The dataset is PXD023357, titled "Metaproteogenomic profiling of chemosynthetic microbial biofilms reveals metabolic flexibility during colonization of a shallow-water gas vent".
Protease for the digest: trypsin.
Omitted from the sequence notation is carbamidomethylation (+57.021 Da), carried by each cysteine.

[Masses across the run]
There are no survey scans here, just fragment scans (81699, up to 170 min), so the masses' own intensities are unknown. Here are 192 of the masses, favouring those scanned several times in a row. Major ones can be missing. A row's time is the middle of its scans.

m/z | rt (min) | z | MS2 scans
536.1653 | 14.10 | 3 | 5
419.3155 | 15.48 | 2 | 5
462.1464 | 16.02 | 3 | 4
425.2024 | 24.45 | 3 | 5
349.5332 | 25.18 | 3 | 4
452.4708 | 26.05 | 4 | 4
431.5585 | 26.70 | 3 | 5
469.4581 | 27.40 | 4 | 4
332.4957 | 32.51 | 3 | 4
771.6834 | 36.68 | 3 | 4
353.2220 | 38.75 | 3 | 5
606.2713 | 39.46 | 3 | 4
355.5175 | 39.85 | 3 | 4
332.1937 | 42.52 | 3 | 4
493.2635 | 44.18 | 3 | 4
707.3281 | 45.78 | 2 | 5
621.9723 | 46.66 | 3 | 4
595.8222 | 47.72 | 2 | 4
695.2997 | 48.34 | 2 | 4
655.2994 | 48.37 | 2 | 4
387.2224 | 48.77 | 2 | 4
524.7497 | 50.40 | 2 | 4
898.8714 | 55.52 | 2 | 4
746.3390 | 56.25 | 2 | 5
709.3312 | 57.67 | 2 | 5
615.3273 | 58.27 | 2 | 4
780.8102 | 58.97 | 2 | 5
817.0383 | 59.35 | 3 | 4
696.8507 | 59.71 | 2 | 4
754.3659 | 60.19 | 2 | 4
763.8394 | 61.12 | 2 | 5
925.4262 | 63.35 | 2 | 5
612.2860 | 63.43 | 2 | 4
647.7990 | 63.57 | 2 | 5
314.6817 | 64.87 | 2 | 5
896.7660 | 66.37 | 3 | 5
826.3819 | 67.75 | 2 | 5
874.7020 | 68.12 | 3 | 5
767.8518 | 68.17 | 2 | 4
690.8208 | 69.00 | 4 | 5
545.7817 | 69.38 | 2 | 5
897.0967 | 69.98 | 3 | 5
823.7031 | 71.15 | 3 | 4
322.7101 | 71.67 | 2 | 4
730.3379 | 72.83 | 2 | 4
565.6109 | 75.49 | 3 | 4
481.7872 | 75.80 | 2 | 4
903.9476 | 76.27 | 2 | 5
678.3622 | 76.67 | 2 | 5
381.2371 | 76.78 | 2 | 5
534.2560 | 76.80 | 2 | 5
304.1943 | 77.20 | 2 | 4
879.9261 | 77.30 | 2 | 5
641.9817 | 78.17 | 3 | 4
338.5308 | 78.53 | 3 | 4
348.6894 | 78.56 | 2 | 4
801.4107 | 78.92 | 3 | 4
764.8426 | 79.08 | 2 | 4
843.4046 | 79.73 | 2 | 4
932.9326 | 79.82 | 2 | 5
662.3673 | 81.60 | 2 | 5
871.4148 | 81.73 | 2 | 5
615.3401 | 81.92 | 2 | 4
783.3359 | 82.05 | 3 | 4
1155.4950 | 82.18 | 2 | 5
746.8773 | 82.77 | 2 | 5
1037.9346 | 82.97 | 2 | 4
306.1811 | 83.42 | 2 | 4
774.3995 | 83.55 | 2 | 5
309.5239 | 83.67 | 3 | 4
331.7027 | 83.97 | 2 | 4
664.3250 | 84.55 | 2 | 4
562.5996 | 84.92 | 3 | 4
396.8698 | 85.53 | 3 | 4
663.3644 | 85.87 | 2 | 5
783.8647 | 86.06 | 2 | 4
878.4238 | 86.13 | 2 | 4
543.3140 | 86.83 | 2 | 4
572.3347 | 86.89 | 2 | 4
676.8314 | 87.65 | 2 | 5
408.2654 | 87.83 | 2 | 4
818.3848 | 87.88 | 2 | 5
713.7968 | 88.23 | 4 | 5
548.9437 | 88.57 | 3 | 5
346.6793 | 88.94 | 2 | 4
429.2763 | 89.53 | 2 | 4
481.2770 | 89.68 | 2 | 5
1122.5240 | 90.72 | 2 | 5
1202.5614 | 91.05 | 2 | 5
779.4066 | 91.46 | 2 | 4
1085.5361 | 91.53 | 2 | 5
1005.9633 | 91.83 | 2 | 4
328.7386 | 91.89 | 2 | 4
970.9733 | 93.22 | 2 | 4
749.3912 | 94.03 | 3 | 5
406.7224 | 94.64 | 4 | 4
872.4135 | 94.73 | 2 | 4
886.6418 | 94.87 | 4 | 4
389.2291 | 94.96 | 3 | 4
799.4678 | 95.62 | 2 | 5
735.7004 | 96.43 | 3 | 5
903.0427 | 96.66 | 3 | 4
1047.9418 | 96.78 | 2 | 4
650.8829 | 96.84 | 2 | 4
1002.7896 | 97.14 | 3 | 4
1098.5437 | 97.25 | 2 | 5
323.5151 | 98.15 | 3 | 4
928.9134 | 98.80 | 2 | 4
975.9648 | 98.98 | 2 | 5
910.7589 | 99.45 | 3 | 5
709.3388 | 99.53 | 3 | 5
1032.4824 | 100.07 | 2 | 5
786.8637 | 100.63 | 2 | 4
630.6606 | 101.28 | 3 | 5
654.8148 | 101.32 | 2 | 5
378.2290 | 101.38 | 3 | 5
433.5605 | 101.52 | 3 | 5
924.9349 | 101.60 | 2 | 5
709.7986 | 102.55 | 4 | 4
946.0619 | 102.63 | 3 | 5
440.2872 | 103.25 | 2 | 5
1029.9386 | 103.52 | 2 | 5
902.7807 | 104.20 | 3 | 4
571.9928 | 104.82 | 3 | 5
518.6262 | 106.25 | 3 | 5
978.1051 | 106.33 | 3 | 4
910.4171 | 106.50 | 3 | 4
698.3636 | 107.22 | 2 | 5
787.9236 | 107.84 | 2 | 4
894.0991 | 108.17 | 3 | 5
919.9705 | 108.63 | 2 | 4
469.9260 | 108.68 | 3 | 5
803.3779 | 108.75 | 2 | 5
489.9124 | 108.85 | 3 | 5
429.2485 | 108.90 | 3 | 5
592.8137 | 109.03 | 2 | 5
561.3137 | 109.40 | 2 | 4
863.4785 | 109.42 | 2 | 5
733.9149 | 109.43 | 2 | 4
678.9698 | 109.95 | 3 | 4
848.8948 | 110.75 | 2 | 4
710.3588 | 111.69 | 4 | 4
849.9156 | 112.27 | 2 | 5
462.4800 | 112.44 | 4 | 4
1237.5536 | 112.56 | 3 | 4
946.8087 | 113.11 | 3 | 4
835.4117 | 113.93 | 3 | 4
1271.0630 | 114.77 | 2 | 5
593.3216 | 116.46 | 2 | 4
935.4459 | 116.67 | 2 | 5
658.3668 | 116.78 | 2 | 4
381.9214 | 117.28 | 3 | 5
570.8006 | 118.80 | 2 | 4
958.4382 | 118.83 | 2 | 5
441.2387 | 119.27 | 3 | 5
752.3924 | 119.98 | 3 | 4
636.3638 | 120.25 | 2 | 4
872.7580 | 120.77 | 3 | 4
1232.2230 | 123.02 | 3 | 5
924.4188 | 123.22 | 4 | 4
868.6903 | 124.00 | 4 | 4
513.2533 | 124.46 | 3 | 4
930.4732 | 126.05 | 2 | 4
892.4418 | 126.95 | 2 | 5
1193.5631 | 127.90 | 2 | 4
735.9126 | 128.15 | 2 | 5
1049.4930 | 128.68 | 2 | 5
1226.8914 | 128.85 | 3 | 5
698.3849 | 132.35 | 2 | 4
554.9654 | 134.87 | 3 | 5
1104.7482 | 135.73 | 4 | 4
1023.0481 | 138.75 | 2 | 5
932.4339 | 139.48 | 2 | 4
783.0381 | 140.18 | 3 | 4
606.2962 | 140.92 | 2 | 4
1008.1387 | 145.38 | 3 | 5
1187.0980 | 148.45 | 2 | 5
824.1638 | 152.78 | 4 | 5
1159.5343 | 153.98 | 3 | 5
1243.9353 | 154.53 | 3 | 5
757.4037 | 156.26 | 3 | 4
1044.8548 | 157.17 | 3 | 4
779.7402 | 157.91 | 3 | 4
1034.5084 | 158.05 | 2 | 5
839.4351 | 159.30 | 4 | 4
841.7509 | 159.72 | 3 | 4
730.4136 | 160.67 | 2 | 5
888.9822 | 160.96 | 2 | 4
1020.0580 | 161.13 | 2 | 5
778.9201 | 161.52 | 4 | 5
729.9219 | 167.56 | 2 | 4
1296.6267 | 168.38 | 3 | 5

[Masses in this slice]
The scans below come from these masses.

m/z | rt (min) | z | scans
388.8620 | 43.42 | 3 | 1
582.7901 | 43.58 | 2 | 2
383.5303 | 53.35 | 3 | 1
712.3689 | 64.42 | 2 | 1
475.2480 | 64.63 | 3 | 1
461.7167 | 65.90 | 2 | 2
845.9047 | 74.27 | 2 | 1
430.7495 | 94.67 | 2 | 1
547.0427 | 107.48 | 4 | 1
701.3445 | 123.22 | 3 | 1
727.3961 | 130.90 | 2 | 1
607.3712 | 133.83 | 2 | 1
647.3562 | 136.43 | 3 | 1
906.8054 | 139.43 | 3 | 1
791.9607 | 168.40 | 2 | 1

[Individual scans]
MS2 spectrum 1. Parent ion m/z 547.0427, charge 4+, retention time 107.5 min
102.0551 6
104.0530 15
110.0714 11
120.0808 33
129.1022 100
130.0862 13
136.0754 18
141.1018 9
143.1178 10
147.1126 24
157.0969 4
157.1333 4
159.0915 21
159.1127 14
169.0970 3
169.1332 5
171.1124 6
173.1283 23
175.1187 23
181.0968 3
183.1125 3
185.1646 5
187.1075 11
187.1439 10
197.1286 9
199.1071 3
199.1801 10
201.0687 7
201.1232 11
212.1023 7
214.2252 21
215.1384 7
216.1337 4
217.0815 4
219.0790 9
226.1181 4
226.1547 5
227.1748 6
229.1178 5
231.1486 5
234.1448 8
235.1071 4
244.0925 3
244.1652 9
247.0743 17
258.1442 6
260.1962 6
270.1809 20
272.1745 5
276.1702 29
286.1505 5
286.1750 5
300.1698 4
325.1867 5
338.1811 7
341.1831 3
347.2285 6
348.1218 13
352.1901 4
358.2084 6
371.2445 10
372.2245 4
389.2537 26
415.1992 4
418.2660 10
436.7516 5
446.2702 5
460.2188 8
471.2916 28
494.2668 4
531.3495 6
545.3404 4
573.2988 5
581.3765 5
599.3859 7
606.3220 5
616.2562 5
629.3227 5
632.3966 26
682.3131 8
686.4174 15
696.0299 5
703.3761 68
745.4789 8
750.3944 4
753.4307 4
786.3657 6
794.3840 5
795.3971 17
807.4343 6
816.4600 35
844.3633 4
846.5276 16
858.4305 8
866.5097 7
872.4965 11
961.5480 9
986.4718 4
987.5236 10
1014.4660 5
Fragment matches: y(1) +K at 147.1126, y(2) +I at 260.1962, y(4) +PN at 471.2916, y(5) +K at 599.3859, y(6) +S at 686.4174, y(7) +W at 872.4965, y(7)^2 at 436.7516, y(8) +D at 987.5236, y(8)^2 at 494.2668, y(13)^2 at 794.3840, y(14)^2 +K at 858.4305, y(16)^3 +GI at 629.3227, y(18)^3 +SI at 696.0299, b(2) +VS at 187.1075, y(1)-18 at 129.1022, y(1)-17 at 130.0862, y(10)-18^2 at 606.3220, b(2)-18 at 169.0970, a(2) at 159.1127, immonium E at 102.0551, immonium W at 159.0915
Peptide: VSIGIKNEDELDWSKPNIK [0.99]

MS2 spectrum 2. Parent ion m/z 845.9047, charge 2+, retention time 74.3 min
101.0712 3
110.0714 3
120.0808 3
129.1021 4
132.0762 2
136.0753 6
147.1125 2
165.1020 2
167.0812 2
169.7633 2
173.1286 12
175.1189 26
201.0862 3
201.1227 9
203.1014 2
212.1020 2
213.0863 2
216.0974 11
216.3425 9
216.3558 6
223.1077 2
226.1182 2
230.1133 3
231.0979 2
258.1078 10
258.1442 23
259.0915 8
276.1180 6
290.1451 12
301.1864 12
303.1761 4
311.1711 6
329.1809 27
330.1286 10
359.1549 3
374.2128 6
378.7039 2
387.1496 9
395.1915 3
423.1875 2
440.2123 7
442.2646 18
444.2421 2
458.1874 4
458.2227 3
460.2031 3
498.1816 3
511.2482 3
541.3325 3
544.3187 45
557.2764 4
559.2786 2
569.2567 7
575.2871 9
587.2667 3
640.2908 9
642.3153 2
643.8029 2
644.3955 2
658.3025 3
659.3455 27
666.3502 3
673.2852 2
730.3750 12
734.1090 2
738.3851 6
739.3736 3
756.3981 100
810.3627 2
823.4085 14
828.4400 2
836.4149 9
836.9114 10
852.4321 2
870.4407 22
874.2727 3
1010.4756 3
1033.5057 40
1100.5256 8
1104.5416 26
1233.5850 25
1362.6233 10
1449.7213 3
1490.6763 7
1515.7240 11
Fragment matches: y(1) +R at 175.1189, y(2) +Q at 303.1761, y(3) +A at 374.2128, y(5) +GL at 544.3187, y(6) +D at 659.3455, y(7) +P at 756.3981, y(8) +N at 870.4407, y(9) +Y at 1033.5057, y(10) +A at 1104.5416, y(11) +E at 1233.5850, y(14) +DAA at 1490.6763, b(2) +SL at 201.1227, b(5) +DAA at 458.2227, b(6) +E at 587.2667, b(7) +A at 658.3025, y(6)-17 at 642.3153, y(7)-18 at 738.3851, y(7)-17 at 739.3736, y(8)-18 at 852.4321, y(12)-18^2 at 643.8029, b(5)-18 at 440.2123, b(6)-18 at 569.2567, b(7)-18 at 640.2908, a(2) at 173.1286, internal-AE at 201.0862, internal-NP at 212.1020, internal-PD at 213.0863, internal-DAA at 258.1078, internal-DAAE at 387.1496, immonium Q at 101.0712, immonium Y at 136.0753
Peptide: SLDAAEAYNPDGLAQR [0.99]

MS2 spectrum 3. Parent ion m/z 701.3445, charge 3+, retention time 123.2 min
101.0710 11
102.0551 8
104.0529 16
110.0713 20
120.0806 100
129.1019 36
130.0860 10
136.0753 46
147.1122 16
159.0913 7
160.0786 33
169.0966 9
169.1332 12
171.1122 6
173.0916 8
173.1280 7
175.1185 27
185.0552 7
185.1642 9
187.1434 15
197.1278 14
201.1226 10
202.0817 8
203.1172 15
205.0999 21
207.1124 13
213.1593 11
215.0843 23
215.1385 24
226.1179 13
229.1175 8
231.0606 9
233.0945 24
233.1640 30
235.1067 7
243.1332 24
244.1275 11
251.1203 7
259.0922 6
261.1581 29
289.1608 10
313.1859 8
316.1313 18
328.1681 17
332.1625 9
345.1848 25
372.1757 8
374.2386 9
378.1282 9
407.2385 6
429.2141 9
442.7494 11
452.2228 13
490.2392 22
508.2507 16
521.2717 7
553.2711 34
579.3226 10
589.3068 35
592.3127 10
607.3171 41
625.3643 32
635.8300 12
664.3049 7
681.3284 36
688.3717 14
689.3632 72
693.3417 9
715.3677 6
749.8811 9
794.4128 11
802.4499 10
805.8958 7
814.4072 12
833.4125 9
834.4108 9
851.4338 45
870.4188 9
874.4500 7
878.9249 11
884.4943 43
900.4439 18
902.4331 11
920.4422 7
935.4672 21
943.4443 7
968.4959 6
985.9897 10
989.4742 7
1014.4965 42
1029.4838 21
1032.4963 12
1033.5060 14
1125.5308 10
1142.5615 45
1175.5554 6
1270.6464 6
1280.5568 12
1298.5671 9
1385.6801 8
Fragment matches: y(1) +R at 175.1185, y(2) +N at 289.1608, y(3) +Y at 452.2228, y(4) +T at 553.2711, y(5) +Q at 681.3284, y(6) +L at 794.4128, y(7) +G at 851.4338, y(8) +Y at 1014.4965, y(9) +Q at 1142.5615, y(10) +K at 1270.6464, y(10)^2 at 635.8300, y(11) +D at 1385.6801, y(11)^2 at 693.3417, y(12)^2 +L at 749.8811, y(13)^2 +E at 814.4072, y(14)^2 +E at 878.9249, y(15)^2 +L at 935.4672, y(16)^2 +T at 985.9897, b(2) +MT at 233.0945, y(5)-17 at 664.3049, y(5)-18^2 at 332.1625, y(7)-17 at 834.4108, y(9)-17 at 1125.5308, y(13)-17^2 at 805.8958, y(14)-17^2 at 870.4188, b(2)-18 at 215.0843, b(3)-18 at 328.1681, b(8)-17 at 943.4443, a(2) at 205.0999, internal-LEE at 372.1757, immonium Q at 101.0710, immonium E at 102.0551, immonium M at 104.0529, immonium Y at 136.0753
Peptide: MTLEELDKQYGLQTYNR [0.99]

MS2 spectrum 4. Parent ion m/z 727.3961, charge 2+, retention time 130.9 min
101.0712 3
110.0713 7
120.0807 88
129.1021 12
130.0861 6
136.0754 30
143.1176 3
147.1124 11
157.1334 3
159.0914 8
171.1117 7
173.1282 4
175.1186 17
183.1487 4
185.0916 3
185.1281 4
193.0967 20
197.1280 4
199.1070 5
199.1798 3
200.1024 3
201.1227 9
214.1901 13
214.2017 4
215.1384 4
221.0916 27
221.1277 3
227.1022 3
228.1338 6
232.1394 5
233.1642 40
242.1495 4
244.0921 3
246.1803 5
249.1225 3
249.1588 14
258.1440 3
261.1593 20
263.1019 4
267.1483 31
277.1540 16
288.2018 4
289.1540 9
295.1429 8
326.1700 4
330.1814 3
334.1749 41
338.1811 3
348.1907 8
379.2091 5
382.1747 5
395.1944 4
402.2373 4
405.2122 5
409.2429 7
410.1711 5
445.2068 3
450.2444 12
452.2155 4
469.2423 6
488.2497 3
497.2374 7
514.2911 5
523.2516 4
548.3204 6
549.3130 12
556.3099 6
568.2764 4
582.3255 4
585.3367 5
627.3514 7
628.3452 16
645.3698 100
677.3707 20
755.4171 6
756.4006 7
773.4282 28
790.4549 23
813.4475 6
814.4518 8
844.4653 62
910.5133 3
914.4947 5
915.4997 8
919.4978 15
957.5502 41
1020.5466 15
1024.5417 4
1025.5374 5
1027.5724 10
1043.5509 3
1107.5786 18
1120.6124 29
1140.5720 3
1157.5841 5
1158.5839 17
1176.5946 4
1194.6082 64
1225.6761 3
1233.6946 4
Fragment matches: y(1) +R at 175.1186, y(2) +Y at 338.1811, y(4) +PL at 548.3204, y(5) +P at 645.3698, y(6) +Q at 773.4282, y(7) +A at 844.4653, y(8) +L at 957.5502, y(9) +Y at 1120.6124, y(10) +L at 1233.6946, b(2) +GY at 221.0916, b(3) +L at 334.1749, b(4) +Y at 497.2374, y(5)-17 at 628.3452, y(6)-17 at 756.4006, a(2) at 193.0967, a(4) at 469.2423, internal-YLA at 348.1907, immonium Q at 101.0712, immonium Y at 136.0754
Peptide: GYLYLAQPPLYR [0.99]

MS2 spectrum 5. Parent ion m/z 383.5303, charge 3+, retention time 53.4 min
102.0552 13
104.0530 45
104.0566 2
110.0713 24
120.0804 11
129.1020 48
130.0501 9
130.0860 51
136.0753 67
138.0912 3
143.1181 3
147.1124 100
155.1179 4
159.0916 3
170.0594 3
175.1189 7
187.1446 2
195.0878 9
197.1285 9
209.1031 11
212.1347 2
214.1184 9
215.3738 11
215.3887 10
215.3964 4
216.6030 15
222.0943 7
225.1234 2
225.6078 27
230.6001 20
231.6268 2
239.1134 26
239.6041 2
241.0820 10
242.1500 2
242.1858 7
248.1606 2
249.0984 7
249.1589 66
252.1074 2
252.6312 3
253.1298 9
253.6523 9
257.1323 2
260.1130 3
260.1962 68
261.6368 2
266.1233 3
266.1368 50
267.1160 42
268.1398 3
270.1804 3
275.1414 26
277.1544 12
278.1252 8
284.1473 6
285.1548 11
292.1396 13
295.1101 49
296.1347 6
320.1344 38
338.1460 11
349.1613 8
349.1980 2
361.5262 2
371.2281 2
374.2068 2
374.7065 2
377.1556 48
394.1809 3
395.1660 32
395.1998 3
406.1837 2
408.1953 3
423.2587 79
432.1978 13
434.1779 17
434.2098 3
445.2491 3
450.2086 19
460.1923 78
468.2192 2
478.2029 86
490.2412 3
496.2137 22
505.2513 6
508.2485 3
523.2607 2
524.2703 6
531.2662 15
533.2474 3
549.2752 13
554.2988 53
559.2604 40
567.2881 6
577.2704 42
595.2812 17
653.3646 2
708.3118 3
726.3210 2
Fragment matches: y(1) +K at 147.1124, y(2) +I at 260.1962, y(3) +Y at 423.2587, y(3)^2 at 212.1347, y(4) +M at 554.2988, y(5) +V at 653.3646, b(3) +EAH at 338.1460, b(4) +G at 395.1660, b(5) +T at 496.2137, b(6) +V at 595.2812, b(7) +M at 726.3210, y(1)-18 at 129.1020, y(1)-17 at 130.0860, y(2)-18 at 242.1858, b(3)-18 at 320.1344, b(4)-18 at 377.1556, b(5)-18 at 478.2029, b(5)-18^2 at 239.6041, b(6)-18 at 577.2704, b(7)-18 at 708.3118, a(1) at 102.0552, a(5) at 468.2192, a(6) at 567.2881, internal-HG at 195.0878, internal-AH at 209.1031, internal-YI-28 at 249.1589, internal-AHG at 266.1233, internal-MY-28 at 267.1160, internal-YI at 277.1544, internal-HGT-18 at 278.1252, internal-MY at 295.1101, internal-HGT at 296.1347, internal-VMY at 394.1809, internal-HGTV at 395.1998, internal-MYI at 408.1953, immonium M at 104.0530, immonium H at 110.0713, immonium Y at 136.0753
Peptide: EAHGTVMYIK [0.99]

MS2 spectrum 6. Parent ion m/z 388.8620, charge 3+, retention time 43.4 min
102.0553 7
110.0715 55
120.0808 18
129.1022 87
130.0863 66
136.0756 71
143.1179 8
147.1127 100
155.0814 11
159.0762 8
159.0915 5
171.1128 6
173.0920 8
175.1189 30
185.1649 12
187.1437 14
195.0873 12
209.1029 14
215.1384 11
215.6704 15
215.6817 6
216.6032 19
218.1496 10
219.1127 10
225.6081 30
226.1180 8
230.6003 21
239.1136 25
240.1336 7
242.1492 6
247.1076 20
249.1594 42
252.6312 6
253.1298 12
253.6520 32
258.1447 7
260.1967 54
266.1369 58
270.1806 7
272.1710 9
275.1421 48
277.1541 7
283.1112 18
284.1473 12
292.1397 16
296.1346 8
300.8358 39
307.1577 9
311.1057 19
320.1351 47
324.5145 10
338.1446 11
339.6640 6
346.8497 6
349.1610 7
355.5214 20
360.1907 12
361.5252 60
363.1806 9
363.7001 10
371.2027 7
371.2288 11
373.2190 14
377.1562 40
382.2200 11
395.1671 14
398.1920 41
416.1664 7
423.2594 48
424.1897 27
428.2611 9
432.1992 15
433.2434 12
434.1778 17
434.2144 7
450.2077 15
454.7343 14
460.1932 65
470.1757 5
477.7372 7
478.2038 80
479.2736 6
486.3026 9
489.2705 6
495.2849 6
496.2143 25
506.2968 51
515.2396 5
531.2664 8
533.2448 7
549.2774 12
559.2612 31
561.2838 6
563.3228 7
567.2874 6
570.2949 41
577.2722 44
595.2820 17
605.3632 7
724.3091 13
Against scan 5, this peptide measures about 16.00 Da heavier. The peaks in common include scan 5's b(3), b(4), b(5), b(6), y(1), y(2) and y(3). Shifted by that mass: that scan's y(4) to 570.2949.
Fragment matches: y(1) +K at 147.1127, y(2) +I at 260.1967, y(3) +Y at 423.2594, y(4) +M(ox) at 570.2949, b(3) +EAH at 338.1446, b(4) +G at 395.1671, b(5) +T at 496.2143, b(6) +V at 595.2820, y(1)-18 at 129.1022, y(1)-17 at 130.0863, y(4)-64 at 506.2968, y(5)-64 at 605.3632, b(3)-18 at 320.1351, b(4)-18 at 377.1562, b(5)-18 at 478.2038, b(6)-18 at 577.2722, b(7)-18 at 724.3091, a(1) at 102.0553, a(2) at 173.0920, a(6) at 567.2874, internal-GTV-18 at 240.1336, internal-GTV at 258.1447, internal-HGT at 296.1346, internal-M(ox)YI at 424.1897, immonium H at 110.0715, immonium Y at 136.0756
Peptide: EAHGTVM(ox)YIK [0.99]

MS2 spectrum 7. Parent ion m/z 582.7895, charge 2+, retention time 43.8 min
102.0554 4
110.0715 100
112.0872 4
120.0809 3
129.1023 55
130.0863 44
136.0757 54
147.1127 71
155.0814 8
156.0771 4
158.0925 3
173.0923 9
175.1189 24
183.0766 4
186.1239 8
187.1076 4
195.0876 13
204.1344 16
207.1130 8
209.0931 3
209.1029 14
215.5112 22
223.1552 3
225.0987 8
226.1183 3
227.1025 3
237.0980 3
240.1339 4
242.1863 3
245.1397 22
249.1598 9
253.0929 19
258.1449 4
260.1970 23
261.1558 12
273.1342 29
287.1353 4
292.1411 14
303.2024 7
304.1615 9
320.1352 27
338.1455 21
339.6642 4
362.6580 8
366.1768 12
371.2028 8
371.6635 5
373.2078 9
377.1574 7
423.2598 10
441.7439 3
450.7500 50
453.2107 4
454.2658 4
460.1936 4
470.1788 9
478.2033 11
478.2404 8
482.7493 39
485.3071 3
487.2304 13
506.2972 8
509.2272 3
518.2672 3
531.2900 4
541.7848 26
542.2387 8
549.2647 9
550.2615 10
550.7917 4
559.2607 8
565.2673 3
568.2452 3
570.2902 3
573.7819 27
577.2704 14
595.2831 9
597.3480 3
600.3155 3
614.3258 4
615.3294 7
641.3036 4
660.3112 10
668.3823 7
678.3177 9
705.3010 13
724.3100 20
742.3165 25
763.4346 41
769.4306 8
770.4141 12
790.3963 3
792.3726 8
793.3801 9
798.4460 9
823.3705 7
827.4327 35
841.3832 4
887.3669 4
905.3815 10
The same neutral mass as scan 6, in a different charge state and at about the same time. Shared peaks include scan 6's b(3), b(6), y(1), y(2), y(3) and y(4).
Fragment matches: y(1) +K at 147.1127, y(2) +I at 260.1970, y(3) +Y at 423.2598, y(4) +M(ox) at 570.2902, y(6) +TV at 770.4141, y(7) +G at 827.4327, y(8)^2 +H at 482.7493, y(9)^2 +A at 518.2672, b(3) +EAH at 338.1455, b(6) +GTV at 595.2831, b(7) +M(ox) at 742.3165, b(7)^2 at 371.6635, b(8) +Y at 905.3815, y(1)-18 at 129.1023, y(1)-17 at 130.0863, y(2)-18 at 242.1863, y(4)-64 at 506.2972, y(7)-64 at 763.4346, y(8)-64^2 at 450.7500, b(2)-18 at 183.0766, b(3)-18 at 320.1352, b(4)-18 at 377.1574, b(5)-18 at 478.2033, b(6)-18 at 577.2704, b(7)-64 at 678.3177, b(7)-18 at 724.3100, b(7)-18^2 at 362.6580, b(8)-64 at 841.3832, b(8)-18 at 887.3669, a(1) at 102.0554, a(2) at 173.0923, precursor-64^2 at 550.7917, precursor-18^2 at 573.7819, internal-HG at 195.0876, internal-AH at 209.1029, internal-GTV-18 at 240.1339, internal-GTV at 258.1449, immonium H at 110.0715, immonium Y at 136.0757
Peptide: EAHGTVM(ox)YIK [0.99]

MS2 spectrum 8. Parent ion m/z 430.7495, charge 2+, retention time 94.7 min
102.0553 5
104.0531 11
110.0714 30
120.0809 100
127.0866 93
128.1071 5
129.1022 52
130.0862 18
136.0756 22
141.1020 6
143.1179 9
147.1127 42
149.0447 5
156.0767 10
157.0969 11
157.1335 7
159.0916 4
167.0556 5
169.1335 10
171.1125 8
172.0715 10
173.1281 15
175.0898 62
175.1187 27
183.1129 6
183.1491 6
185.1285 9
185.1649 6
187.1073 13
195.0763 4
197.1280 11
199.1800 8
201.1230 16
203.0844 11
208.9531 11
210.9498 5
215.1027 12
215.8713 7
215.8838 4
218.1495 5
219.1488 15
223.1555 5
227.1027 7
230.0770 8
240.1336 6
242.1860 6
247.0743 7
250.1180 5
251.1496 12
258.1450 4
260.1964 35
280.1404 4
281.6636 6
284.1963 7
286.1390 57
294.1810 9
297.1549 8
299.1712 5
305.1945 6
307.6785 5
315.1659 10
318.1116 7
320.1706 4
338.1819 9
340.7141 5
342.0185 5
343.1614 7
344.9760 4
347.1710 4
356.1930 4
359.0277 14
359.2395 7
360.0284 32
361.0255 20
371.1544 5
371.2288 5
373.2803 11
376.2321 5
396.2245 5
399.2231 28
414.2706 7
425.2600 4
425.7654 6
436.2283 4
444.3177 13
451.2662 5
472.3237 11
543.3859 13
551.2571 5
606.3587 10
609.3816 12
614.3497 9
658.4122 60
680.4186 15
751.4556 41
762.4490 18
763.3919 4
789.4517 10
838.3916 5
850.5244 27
Fragment matches: y(1) +K at 147.1127, y(2) +L at 260.1964, y(3) +L at 373.2803, y(4) +A at 444.3177, y(5) +V at 543.3859, y(6) +D at 658.4122, y(7) +M at 789.4517, b(2) +AM at 203.0844, b(3) +D at 318.1116, y(1)-18 at 129.1022, y(1)-17 at 130.0862, y(2)-18 at 242.1860, a(2) at 175.0898, internal-VAL at 284.1963, internal-DVA at 286.1390, internal-DVAL at 399.2231, immonium M at 104.0531
Peptide: AMDVALLK [0.99]

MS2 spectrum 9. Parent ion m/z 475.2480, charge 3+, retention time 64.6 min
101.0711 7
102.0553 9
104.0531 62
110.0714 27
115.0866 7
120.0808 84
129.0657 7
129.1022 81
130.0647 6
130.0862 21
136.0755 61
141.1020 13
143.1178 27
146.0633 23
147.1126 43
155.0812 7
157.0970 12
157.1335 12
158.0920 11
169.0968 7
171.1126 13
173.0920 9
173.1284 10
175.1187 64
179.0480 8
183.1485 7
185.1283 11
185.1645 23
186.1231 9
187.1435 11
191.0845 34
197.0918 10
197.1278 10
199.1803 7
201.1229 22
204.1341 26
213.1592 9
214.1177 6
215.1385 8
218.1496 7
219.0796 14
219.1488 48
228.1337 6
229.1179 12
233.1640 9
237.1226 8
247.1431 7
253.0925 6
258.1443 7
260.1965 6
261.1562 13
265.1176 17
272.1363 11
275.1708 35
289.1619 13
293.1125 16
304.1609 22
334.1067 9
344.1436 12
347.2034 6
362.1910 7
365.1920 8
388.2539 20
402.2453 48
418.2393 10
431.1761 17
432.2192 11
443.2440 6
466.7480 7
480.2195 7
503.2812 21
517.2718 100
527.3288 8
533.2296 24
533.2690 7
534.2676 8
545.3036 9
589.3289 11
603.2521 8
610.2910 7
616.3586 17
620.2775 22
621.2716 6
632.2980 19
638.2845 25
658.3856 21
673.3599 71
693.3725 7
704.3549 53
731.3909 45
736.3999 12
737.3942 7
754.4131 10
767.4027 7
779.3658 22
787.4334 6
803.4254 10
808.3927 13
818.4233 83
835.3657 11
Fragment matches: y(1) +R at 175.1187, y(2) +N at 289.1619, y(3) +L at 402.2453, y(4) +D at 517.2718, y(6) +GV at 673.3599, b(2) +IN at 228.1337, b(3) +H at 365.1920, b(4) +D at 480.2195, b(6) +GT at 638.2845, b(8) +IG at 808.3927, y(1)-17 at 158.0920, y(2)-17 at 272.1363, b(6)-18 at 620.2775, a(6) at 610.2910, immonium H at 110.0714
Peptide: INHDGTIGVDLNR [0.99]

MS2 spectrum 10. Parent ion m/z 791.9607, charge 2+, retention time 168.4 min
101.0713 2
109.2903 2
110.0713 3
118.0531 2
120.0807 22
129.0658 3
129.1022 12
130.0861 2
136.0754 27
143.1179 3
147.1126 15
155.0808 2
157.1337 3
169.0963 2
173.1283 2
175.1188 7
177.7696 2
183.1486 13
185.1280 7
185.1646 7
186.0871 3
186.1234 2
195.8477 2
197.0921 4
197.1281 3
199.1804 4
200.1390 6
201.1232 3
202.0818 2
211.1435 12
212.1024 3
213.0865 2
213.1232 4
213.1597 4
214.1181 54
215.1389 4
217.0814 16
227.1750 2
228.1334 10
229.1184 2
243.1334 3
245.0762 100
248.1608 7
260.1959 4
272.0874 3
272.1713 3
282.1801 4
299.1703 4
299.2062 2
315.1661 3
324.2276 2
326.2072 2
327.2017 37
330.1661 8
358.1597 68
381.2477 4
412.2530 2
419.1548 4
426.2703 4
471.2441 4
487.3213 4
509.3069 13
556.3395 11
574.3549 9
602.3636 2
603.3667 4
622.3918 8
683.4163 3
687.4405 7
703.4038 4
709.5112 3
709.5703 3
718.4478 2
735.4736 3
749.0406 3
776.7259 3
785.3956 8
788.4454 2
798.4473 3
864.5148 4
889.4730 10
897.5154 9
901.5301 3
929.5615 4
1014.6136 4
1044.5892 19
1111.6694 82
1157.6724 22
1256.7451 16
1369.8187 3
Fragment matches: y(1) +K at 147.1126, y(2) +T at 248.1608, y(5) +ILE at 603.3667, y(7) +NA at 788.4454, y(8) +L at 901.5301, y(9) +L at 1014.6136, y(10) +P at 1111.6694, y(10)^2 at 556.3395, b(2) +DE at 245.0762, b(3) +L at 358.1597, b(4) +I at 471.2441, y(1)-18 at 129.1022, y(1)-17 at 130.0861, a(2) at 217.0814, a(3) at 330.1661, internal-LNA at 299.1703, internal-LIP at 324.2276, internal-LLNA at 412.2530, internal-PLLNA at 509.3069, internal-PLLNAI at 622.3918
Peptide: DELIPLLNAILETK picked at isotope +1 [0.99]

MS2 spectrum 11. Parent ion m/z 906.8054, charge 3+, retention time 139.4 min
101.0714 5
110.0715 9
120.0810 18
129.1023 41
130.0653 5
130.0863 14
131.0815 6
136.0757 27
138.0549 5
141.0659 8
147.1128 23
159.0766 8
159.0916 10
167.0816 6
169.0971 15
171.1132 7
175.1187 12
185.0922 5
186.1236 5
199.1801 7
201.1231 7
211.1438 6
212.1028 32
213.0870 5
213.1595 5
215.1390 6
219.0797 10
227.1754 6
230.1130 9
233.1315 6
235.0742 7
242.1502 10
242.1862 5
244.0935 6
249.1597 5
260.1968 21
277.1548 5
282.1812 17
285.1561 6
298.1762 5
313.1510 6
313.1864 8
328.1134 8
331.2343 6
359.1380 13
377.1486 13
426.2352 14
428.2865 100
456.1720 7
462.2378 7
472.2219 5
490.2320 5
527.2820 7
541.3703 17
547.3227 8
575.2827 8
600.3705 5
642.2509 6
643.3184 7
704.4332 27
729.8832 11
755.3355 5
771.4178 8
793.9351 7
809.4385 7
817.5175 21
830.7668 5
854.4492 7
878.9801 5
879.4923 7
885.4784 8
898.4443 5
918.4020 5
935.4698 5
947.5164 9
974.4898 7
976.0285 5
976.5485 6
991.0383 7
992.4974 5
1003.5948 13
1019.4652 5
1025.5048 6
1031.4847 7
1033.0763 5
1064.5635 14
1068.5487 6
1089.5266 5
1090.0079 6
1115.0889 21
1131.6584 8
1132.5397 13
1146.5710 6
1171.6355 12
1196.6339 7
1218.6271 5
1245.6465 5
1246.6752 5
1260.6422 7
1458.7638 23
Fragment matches: y(1) +K at 147.1128, y(2) +L at 260.1968, y(3) +A at 331.2343, y(4) +P at 428.2865, y(5) +L at 541.3703, y(6) +Y at 704.4332, y(7) +L at 817.5175, y(8) +W at 1003.5948, y(9) +Q at 1131.6584, y(10) +D at 1246.6752, y(12) +PD at 1458.7638, y(12)^2 at 729.8832, y(13)^2 +K at 793.9351, y(15)^2 +GL at 878.9801, y(16)^2 +H at 947.5164, y(17)^2 +S at 991.0383, y(18)^2 +F at 1064.5635, y(19)^2 +T at 1115.0889, y(20)^2 +L at 1171.6355, b(18)^2 at 1089.5266, y(1)-18 at 129.1023, y(1)-17 at 130.0863, y(2)-18 at 242.1862, b(3)-64 at 313.1864, precursor-64^3 at 885.4784, internal-PA at 169.0971, internal-GL at 171.1132, internal-PD-28 at 185.0922, internal-LP at 211.1438, internal-PD at 213.0870, internal-LT at 215.1390, internal-DQ at 244.0935, internal-LY-28 at 249.1597, internal-LY at 277.1548, internal-LPA at 282.1812, internal-PDD at 328.1134, internal-PDDQ at 456.1720, internal-PDDQW at 642.2509, internal-PDDQWL at 755.3355, immonium Q at 101.0714, immonium H at 110.0715, immonium F at 120.0810, immonium Y at 136.0757, immonium W at 159.0916
Peptide: TKM(ox)LTFSHGLKPDDQWLYLPALK [0.90]

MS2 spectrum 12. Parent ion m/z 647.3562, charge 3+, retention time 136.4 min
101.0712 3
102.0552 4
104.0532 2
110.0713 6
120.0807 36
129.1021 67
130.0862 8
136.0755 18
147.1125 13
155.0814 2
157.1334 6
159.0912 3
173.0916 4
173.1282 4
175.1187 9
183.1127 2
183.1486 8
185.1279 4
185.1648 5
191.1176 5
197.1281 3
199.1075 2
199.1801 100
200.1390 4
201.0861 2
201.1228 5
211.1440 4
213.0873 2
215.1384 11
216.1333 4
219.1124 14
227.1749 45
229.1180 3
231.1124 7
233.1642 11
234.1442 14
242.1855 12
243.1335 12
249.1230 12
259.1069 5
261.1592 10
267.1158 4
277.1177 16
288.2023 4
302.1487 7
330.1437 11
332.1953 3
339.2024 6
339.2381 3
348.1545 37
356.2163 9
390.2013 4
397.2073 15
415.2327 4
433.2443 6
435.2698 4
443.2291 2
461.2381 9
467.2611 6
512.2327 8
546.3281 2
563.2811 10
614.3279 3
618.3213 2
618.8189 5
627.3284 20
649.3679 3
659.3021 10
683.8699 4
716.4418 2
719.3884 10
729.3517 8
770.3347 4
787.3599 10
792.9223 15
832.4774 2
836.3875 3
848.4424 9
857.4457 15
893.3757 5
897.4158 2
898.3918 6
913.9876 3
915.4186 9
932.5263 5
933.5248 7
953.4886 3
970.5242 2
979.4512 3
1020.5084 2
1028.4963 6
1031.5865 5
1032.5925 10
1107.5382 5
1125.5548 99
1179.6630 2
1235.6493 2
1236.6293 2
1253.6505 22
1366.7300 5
Fragment matches: y(1) +K at 147.1125, y(2) +S at 234.1442, y(3) +Y at 397.2073, y(3)^2 at 199.1075, y(4) +D at 512.2327, y(5) +F at 659.3021, y(6) +Q at 787.3599, y(7) +Q at 915.4186, y(8) +I at 1028.4963, y(9) +P at 1125.5548, y(9)^2 at 563.2811, y(10) +K at 1253.6505, y(10)^2 at 627.3284, y(11) +I at 1366.7300, y(11)^2 at 683.8699, y(12)^2 +A at 719.3884, y(13)^2 +F at 792.9223, y(14)^2 +E at 857.4457, y(15)^2 +L at 913.9876, b(2) +LL at 227.1749, b(3) +E at 356.2163, y(1)-18 at 129.1021, y(1)-17 at 130.0862, y(2)-18 at 216.1333, y(6)-17 at 770.3347, y(7)-18 at 897.4158, y(7)-17 at 898.3918, y(9)-18 at 1107.5382, y(10)-18 at 1235.6493, y(10)-17 at 1236.6293, y(10)-18^2 at 618.3213, y(10)-17^2 at 618.8189, y(14)-18^2 at 848.4424, a(2) at 199.1801, precursor^2 at 970.5242, internal-AI-28 at 157.1334, internal-PI-28 at 183.1486, internal-AI at 185.1279, internal-FA-28 at 191.1176, internal-PI at 211.1440, internal-LE-28 at 215.1384, internal-FA at 219.1124, internal-IK at 242.1855, internal-LE at 243.1335, internal-EF-28 at 249.1230, internal-EF-18 at 259.1069, internal-EF at 277.1177, internal-EFA-18 at 330.1437, internal-FAI at 332.1953, internal-PIQ at 339.2024, internal-IKP at 339.2381, internal-EFA at 348.1545, internal-LEF at 390.2013, internal-LEFA at 461.2381, internal-PIQQ at 467.2611, internal-PIQQF at 614.3279, internal-PIQQFD at 729.3517, immonium Q at 101.0712, immonium E at 102.0552, immonium F at 120.0807, immonium Y at 136.0755
Peptide: LLEFAIKPIQQFDYSK [0.99]

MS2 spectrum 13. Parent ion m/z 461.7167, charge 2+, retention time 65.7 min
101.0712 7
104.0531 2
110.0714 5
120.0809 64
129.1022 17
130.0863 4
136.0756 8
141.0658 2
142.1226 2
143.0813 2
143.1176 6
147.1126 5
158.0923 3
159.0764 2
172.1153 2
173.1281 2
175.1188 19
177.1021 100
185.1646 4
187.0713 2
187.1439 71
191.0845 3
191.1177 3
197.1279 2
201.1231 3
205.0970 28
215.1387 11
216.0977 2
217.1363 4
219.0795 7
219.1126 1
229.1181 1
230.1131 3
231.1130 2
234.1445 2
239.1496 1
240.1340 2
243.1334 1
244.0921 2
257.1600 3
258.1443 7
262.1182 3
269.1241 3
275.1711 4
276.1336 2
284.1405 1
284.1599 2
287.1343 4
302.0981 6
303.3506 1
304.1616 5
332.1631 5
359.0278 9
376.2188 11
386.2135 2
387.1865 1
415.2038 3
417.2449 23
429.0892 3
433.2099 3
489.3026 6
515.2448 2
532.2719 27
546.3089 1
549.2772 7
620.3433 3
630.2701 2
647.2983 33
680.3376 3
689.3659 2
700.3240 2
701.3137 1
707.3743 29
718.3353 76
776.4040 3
Fragment matches: y(1) +R at 175.1188, y(2) +E at 304.1616, y(3) +L at 417.2449, y(4) +D at 532.2719, y(5) +D at 647.2983, y(6) +A at 718.3353, y(7)^2 +F at 433.2099, b(2) +GF at 205.0970, b(3) +A at 276.1336, y(1)-17 at 158.0923, y(2)-17 at 287.1343, y(4)-17 at 515.2448, y(5)-17 at 630.2701, y(6)-18 at 700.3240, y(6)-17 at 701.3137, a(2) at 177.1021, internal-AD-28 at 159.0764, internal-AD at 187.0713, internal-FA-28 at 191.1177, internal-DL-28 at 201.1231, internal-LE-28 at 215.1387, internal-FA at 219.1126, internal-DL at 229.1181, internal-LE at 243.1334, internal-ADD at 302.0981, immonium F at 120.0809
Peptide: GFADDLER [0.98]

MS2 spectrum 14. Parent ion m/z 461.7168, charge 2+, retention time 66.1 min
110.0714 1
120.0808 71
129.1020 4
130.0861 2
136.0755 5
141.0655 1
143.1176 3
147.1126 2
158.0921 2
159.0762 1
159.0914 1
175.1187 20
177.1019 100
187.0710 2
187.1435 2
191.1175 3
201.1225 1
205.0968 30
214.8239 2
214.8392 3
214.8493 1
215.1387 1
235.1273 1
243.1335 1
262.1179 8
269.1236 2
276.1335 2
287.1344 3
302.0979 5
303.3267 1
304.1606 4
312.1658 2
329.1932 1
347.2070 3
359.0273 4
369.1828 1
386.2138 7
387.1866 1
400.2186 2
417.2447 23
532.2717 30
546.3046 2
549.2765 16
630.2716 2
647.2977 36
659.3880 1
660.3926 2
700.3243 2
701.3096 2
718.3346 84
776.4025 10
The same precursor as scan 13 and at about the same time. Shared peaks include that scan's b(2), b(3), y(1), y(2), y(3), y(4), y(5) and y(6).
Fragment matches: y(1) +R at 175.1187, y(2) +E at 304.1606, y(3) +L at 417.2447, y(4) +D at 532.2717, y(5) +D at 647.2977, y(6) +A at 718.3346, b(2) +GF at 205.0968, b(3) +A at 276.1335, y(1)-17 at 158.0921, y(2)-17 at 287.1344, y(3)-17 at 400.2186, y(5)-17 at 630.2716, y(6)-18 at 700.3243, y(6)-17 at 701.3096, a(2) at 177.1019, internal-AD-28 at 159.0762, internal-AD at 187.0710, internal-LE-28 at 215.1387, internal-LE at 243.1335, internal-ADD at 302.0979, immonium F at 120.0808
Peptide: GFADDLER [0.95]

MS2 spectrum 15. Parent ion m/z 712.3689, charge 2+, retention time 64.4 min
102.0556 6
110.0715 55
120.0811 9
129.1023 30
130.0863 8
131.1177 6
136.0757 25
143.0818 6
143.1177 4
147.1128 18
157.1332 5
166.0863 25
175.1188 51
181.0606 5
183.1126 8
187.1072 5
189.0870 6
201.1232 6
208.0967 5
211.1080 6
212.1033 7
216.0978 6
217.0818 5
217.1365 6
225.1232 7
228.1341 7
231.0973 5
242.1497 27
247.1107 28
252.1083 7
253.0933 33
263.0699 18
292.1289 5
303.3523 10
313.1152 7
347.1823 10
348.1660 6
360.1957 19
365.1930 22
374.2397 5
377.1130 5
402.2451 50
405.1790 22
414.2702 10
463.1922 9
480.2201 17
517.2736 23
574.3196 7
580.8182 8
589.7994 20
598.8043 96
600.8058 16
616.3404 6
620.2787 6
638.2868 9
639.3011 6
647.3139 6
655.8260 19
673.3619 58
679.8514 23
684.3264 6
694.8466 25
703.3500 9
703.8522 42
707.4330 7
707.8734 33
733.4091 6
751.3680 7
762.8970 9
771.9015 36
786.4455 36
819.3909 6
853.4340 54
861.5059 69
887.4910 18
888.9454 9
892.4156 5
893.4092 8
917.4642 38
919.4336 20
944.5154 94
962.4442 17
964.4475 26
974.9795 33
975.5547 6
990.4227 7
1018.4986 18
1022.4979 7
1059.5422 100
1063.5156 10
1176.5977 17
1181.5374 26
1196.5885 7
The same neutral mass as scan 9, at another charge and at about the same time. Shared peaks include that scan's b(2), b(3), b(4), b(6), y(1), y(3), y(4) and y(6).
Fragment matches: y(1) +R at 175.1188, y(3) +LN at 402.2451, y(4) +D at 517.2736, y(5) +V at 616.3404, y(6) +G at 673.3619, y(7) +I at 786.4455, y(8) +T at 887.4910, y(9) +G at 944.5154, y(10) +D at 1059.5422, y(11)^2 +H at 598.8043, y(12)^2 +N at 655.8260, b(2) +IN at 228.1341, b(3) +H at 365.1930, b(4) +D at 480.2201, b(6) +GT at 638.2868, b(7) +I at 751.3680, b(10) +GVD at 1022.4979, y(11)-18^2 at 589.7994, y(12)-17^2 at 647.3139, b(2)-17 at 211.1080, b(3)-18 at 347.1823, b(3)-17 at 348.1660, b(4)-17 at 463.1922, b(6)-18 at 620.2787, precursor-17^2 at 703.8522, internal-NH at 252.1083, internal-HD at 253.0933, immonium H at 110.0715
Peptide: INHDGTIGVDLNR [0.99]

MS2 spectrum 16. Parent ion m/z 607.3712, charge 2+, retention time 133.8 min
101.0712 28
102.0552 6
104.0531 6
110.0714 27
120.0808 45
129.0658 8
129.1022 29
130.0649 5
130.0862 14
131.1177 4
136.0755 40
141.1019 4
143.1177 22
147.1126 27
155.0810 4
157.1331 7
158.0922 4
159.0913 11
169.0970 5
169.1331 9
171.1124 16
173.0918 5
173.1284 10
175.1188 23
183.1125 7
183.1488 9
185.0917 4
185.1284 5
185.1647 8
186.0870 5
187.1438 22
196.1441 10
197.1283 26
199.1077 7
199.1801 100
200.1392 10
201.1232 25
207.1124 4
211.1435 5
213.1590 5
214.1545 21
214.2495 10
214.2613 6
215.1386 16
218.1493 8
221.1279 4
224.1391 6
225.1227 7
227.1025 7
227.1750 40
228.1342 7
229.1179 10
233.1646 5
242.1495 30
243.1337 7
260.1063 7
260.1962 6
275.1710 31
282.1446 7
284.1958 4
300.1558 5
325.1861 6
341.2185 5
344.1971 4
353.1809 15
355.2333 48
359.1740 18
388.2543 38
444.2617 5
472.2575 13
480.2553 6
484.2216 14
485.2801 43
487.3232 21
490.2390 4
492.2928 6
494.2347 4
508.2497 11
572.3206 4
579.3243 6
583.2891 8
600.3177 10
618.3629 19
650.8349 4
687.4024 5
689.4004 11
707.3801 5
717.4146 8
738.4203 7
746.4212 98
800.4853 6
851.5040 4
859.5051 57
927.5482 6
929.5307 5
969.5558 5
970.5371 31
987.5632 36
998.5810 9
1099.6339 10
Fragment matches: y(1) +K at 147.1126, y(2) +A at 218.1493, y(3) +G at 275.1710, y(4) +I at 388.2543, y(5) +V at 487.3232, y(6) +M at 618.3629, y(7) +A at 689.4004, y(8) +G at 746.4212, y(9) +I at 859.5051, y(10) +Q at 987.5632, b(2) +II at 227.1750, b(3) +Q at 355.2333, y(1)-18 at 129.1022, y(1)-17 at 130.0862, y(2)-18 at 200.1392, y(2)-17 at 201.1232, y(10)-17 at 970.5371, a(2) at 199.1801, internal-GA at 129.0658, internal-IG-28 at 143.1177, internal-IG at 171.1124, internal-VI-28 at 185.1647, internal-VI at 213.1590, internal-IQ-28 at 214.1545, internal-IQ at 242.1495, internal-GAM at 260.1063, internal-VIGA at 341.2185, internal-MVI at 344.1971, internal-GAMV at 359.1740, immonium Q at 101.0712, immonium M at 104.0531
Peptide: IIQIGAMVIGAK [0.99]

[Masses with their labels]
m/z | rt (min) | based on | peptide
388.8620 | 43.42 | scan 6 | EAHGTVM(ox)YIK
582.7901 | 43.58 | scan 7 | EAHGTVM(ox)YIK
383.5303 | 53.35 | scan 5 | EAHGTVMYIK
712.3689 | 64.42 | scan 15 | INHDGTIGVDLNR
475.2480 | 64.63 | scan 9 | INHDGTIGVDLNR
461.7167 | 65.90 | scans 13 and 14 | GFADDLER
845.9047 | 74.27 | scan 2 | SLDAAEAYNPDGLAQR
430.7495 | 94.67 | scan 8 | AMDVALLK
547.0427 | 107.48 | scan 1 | VSIGIKNEDELDWSKPNIK
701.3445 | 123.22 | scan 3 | MTLEELDKQYGLQTYNR
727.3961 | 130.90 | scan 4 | GYLYLAQPPLYR
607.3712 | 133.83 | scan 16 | IIQIGAMVIGAK
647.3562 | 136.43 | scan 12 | LLEFAIKPIQQFDYSK
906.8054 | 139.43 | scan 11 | TKM(ox)LTFSHGLKPDDQWLYLPALK
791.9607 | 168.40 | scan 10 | DELIPLLNAILETK picked at isotope +1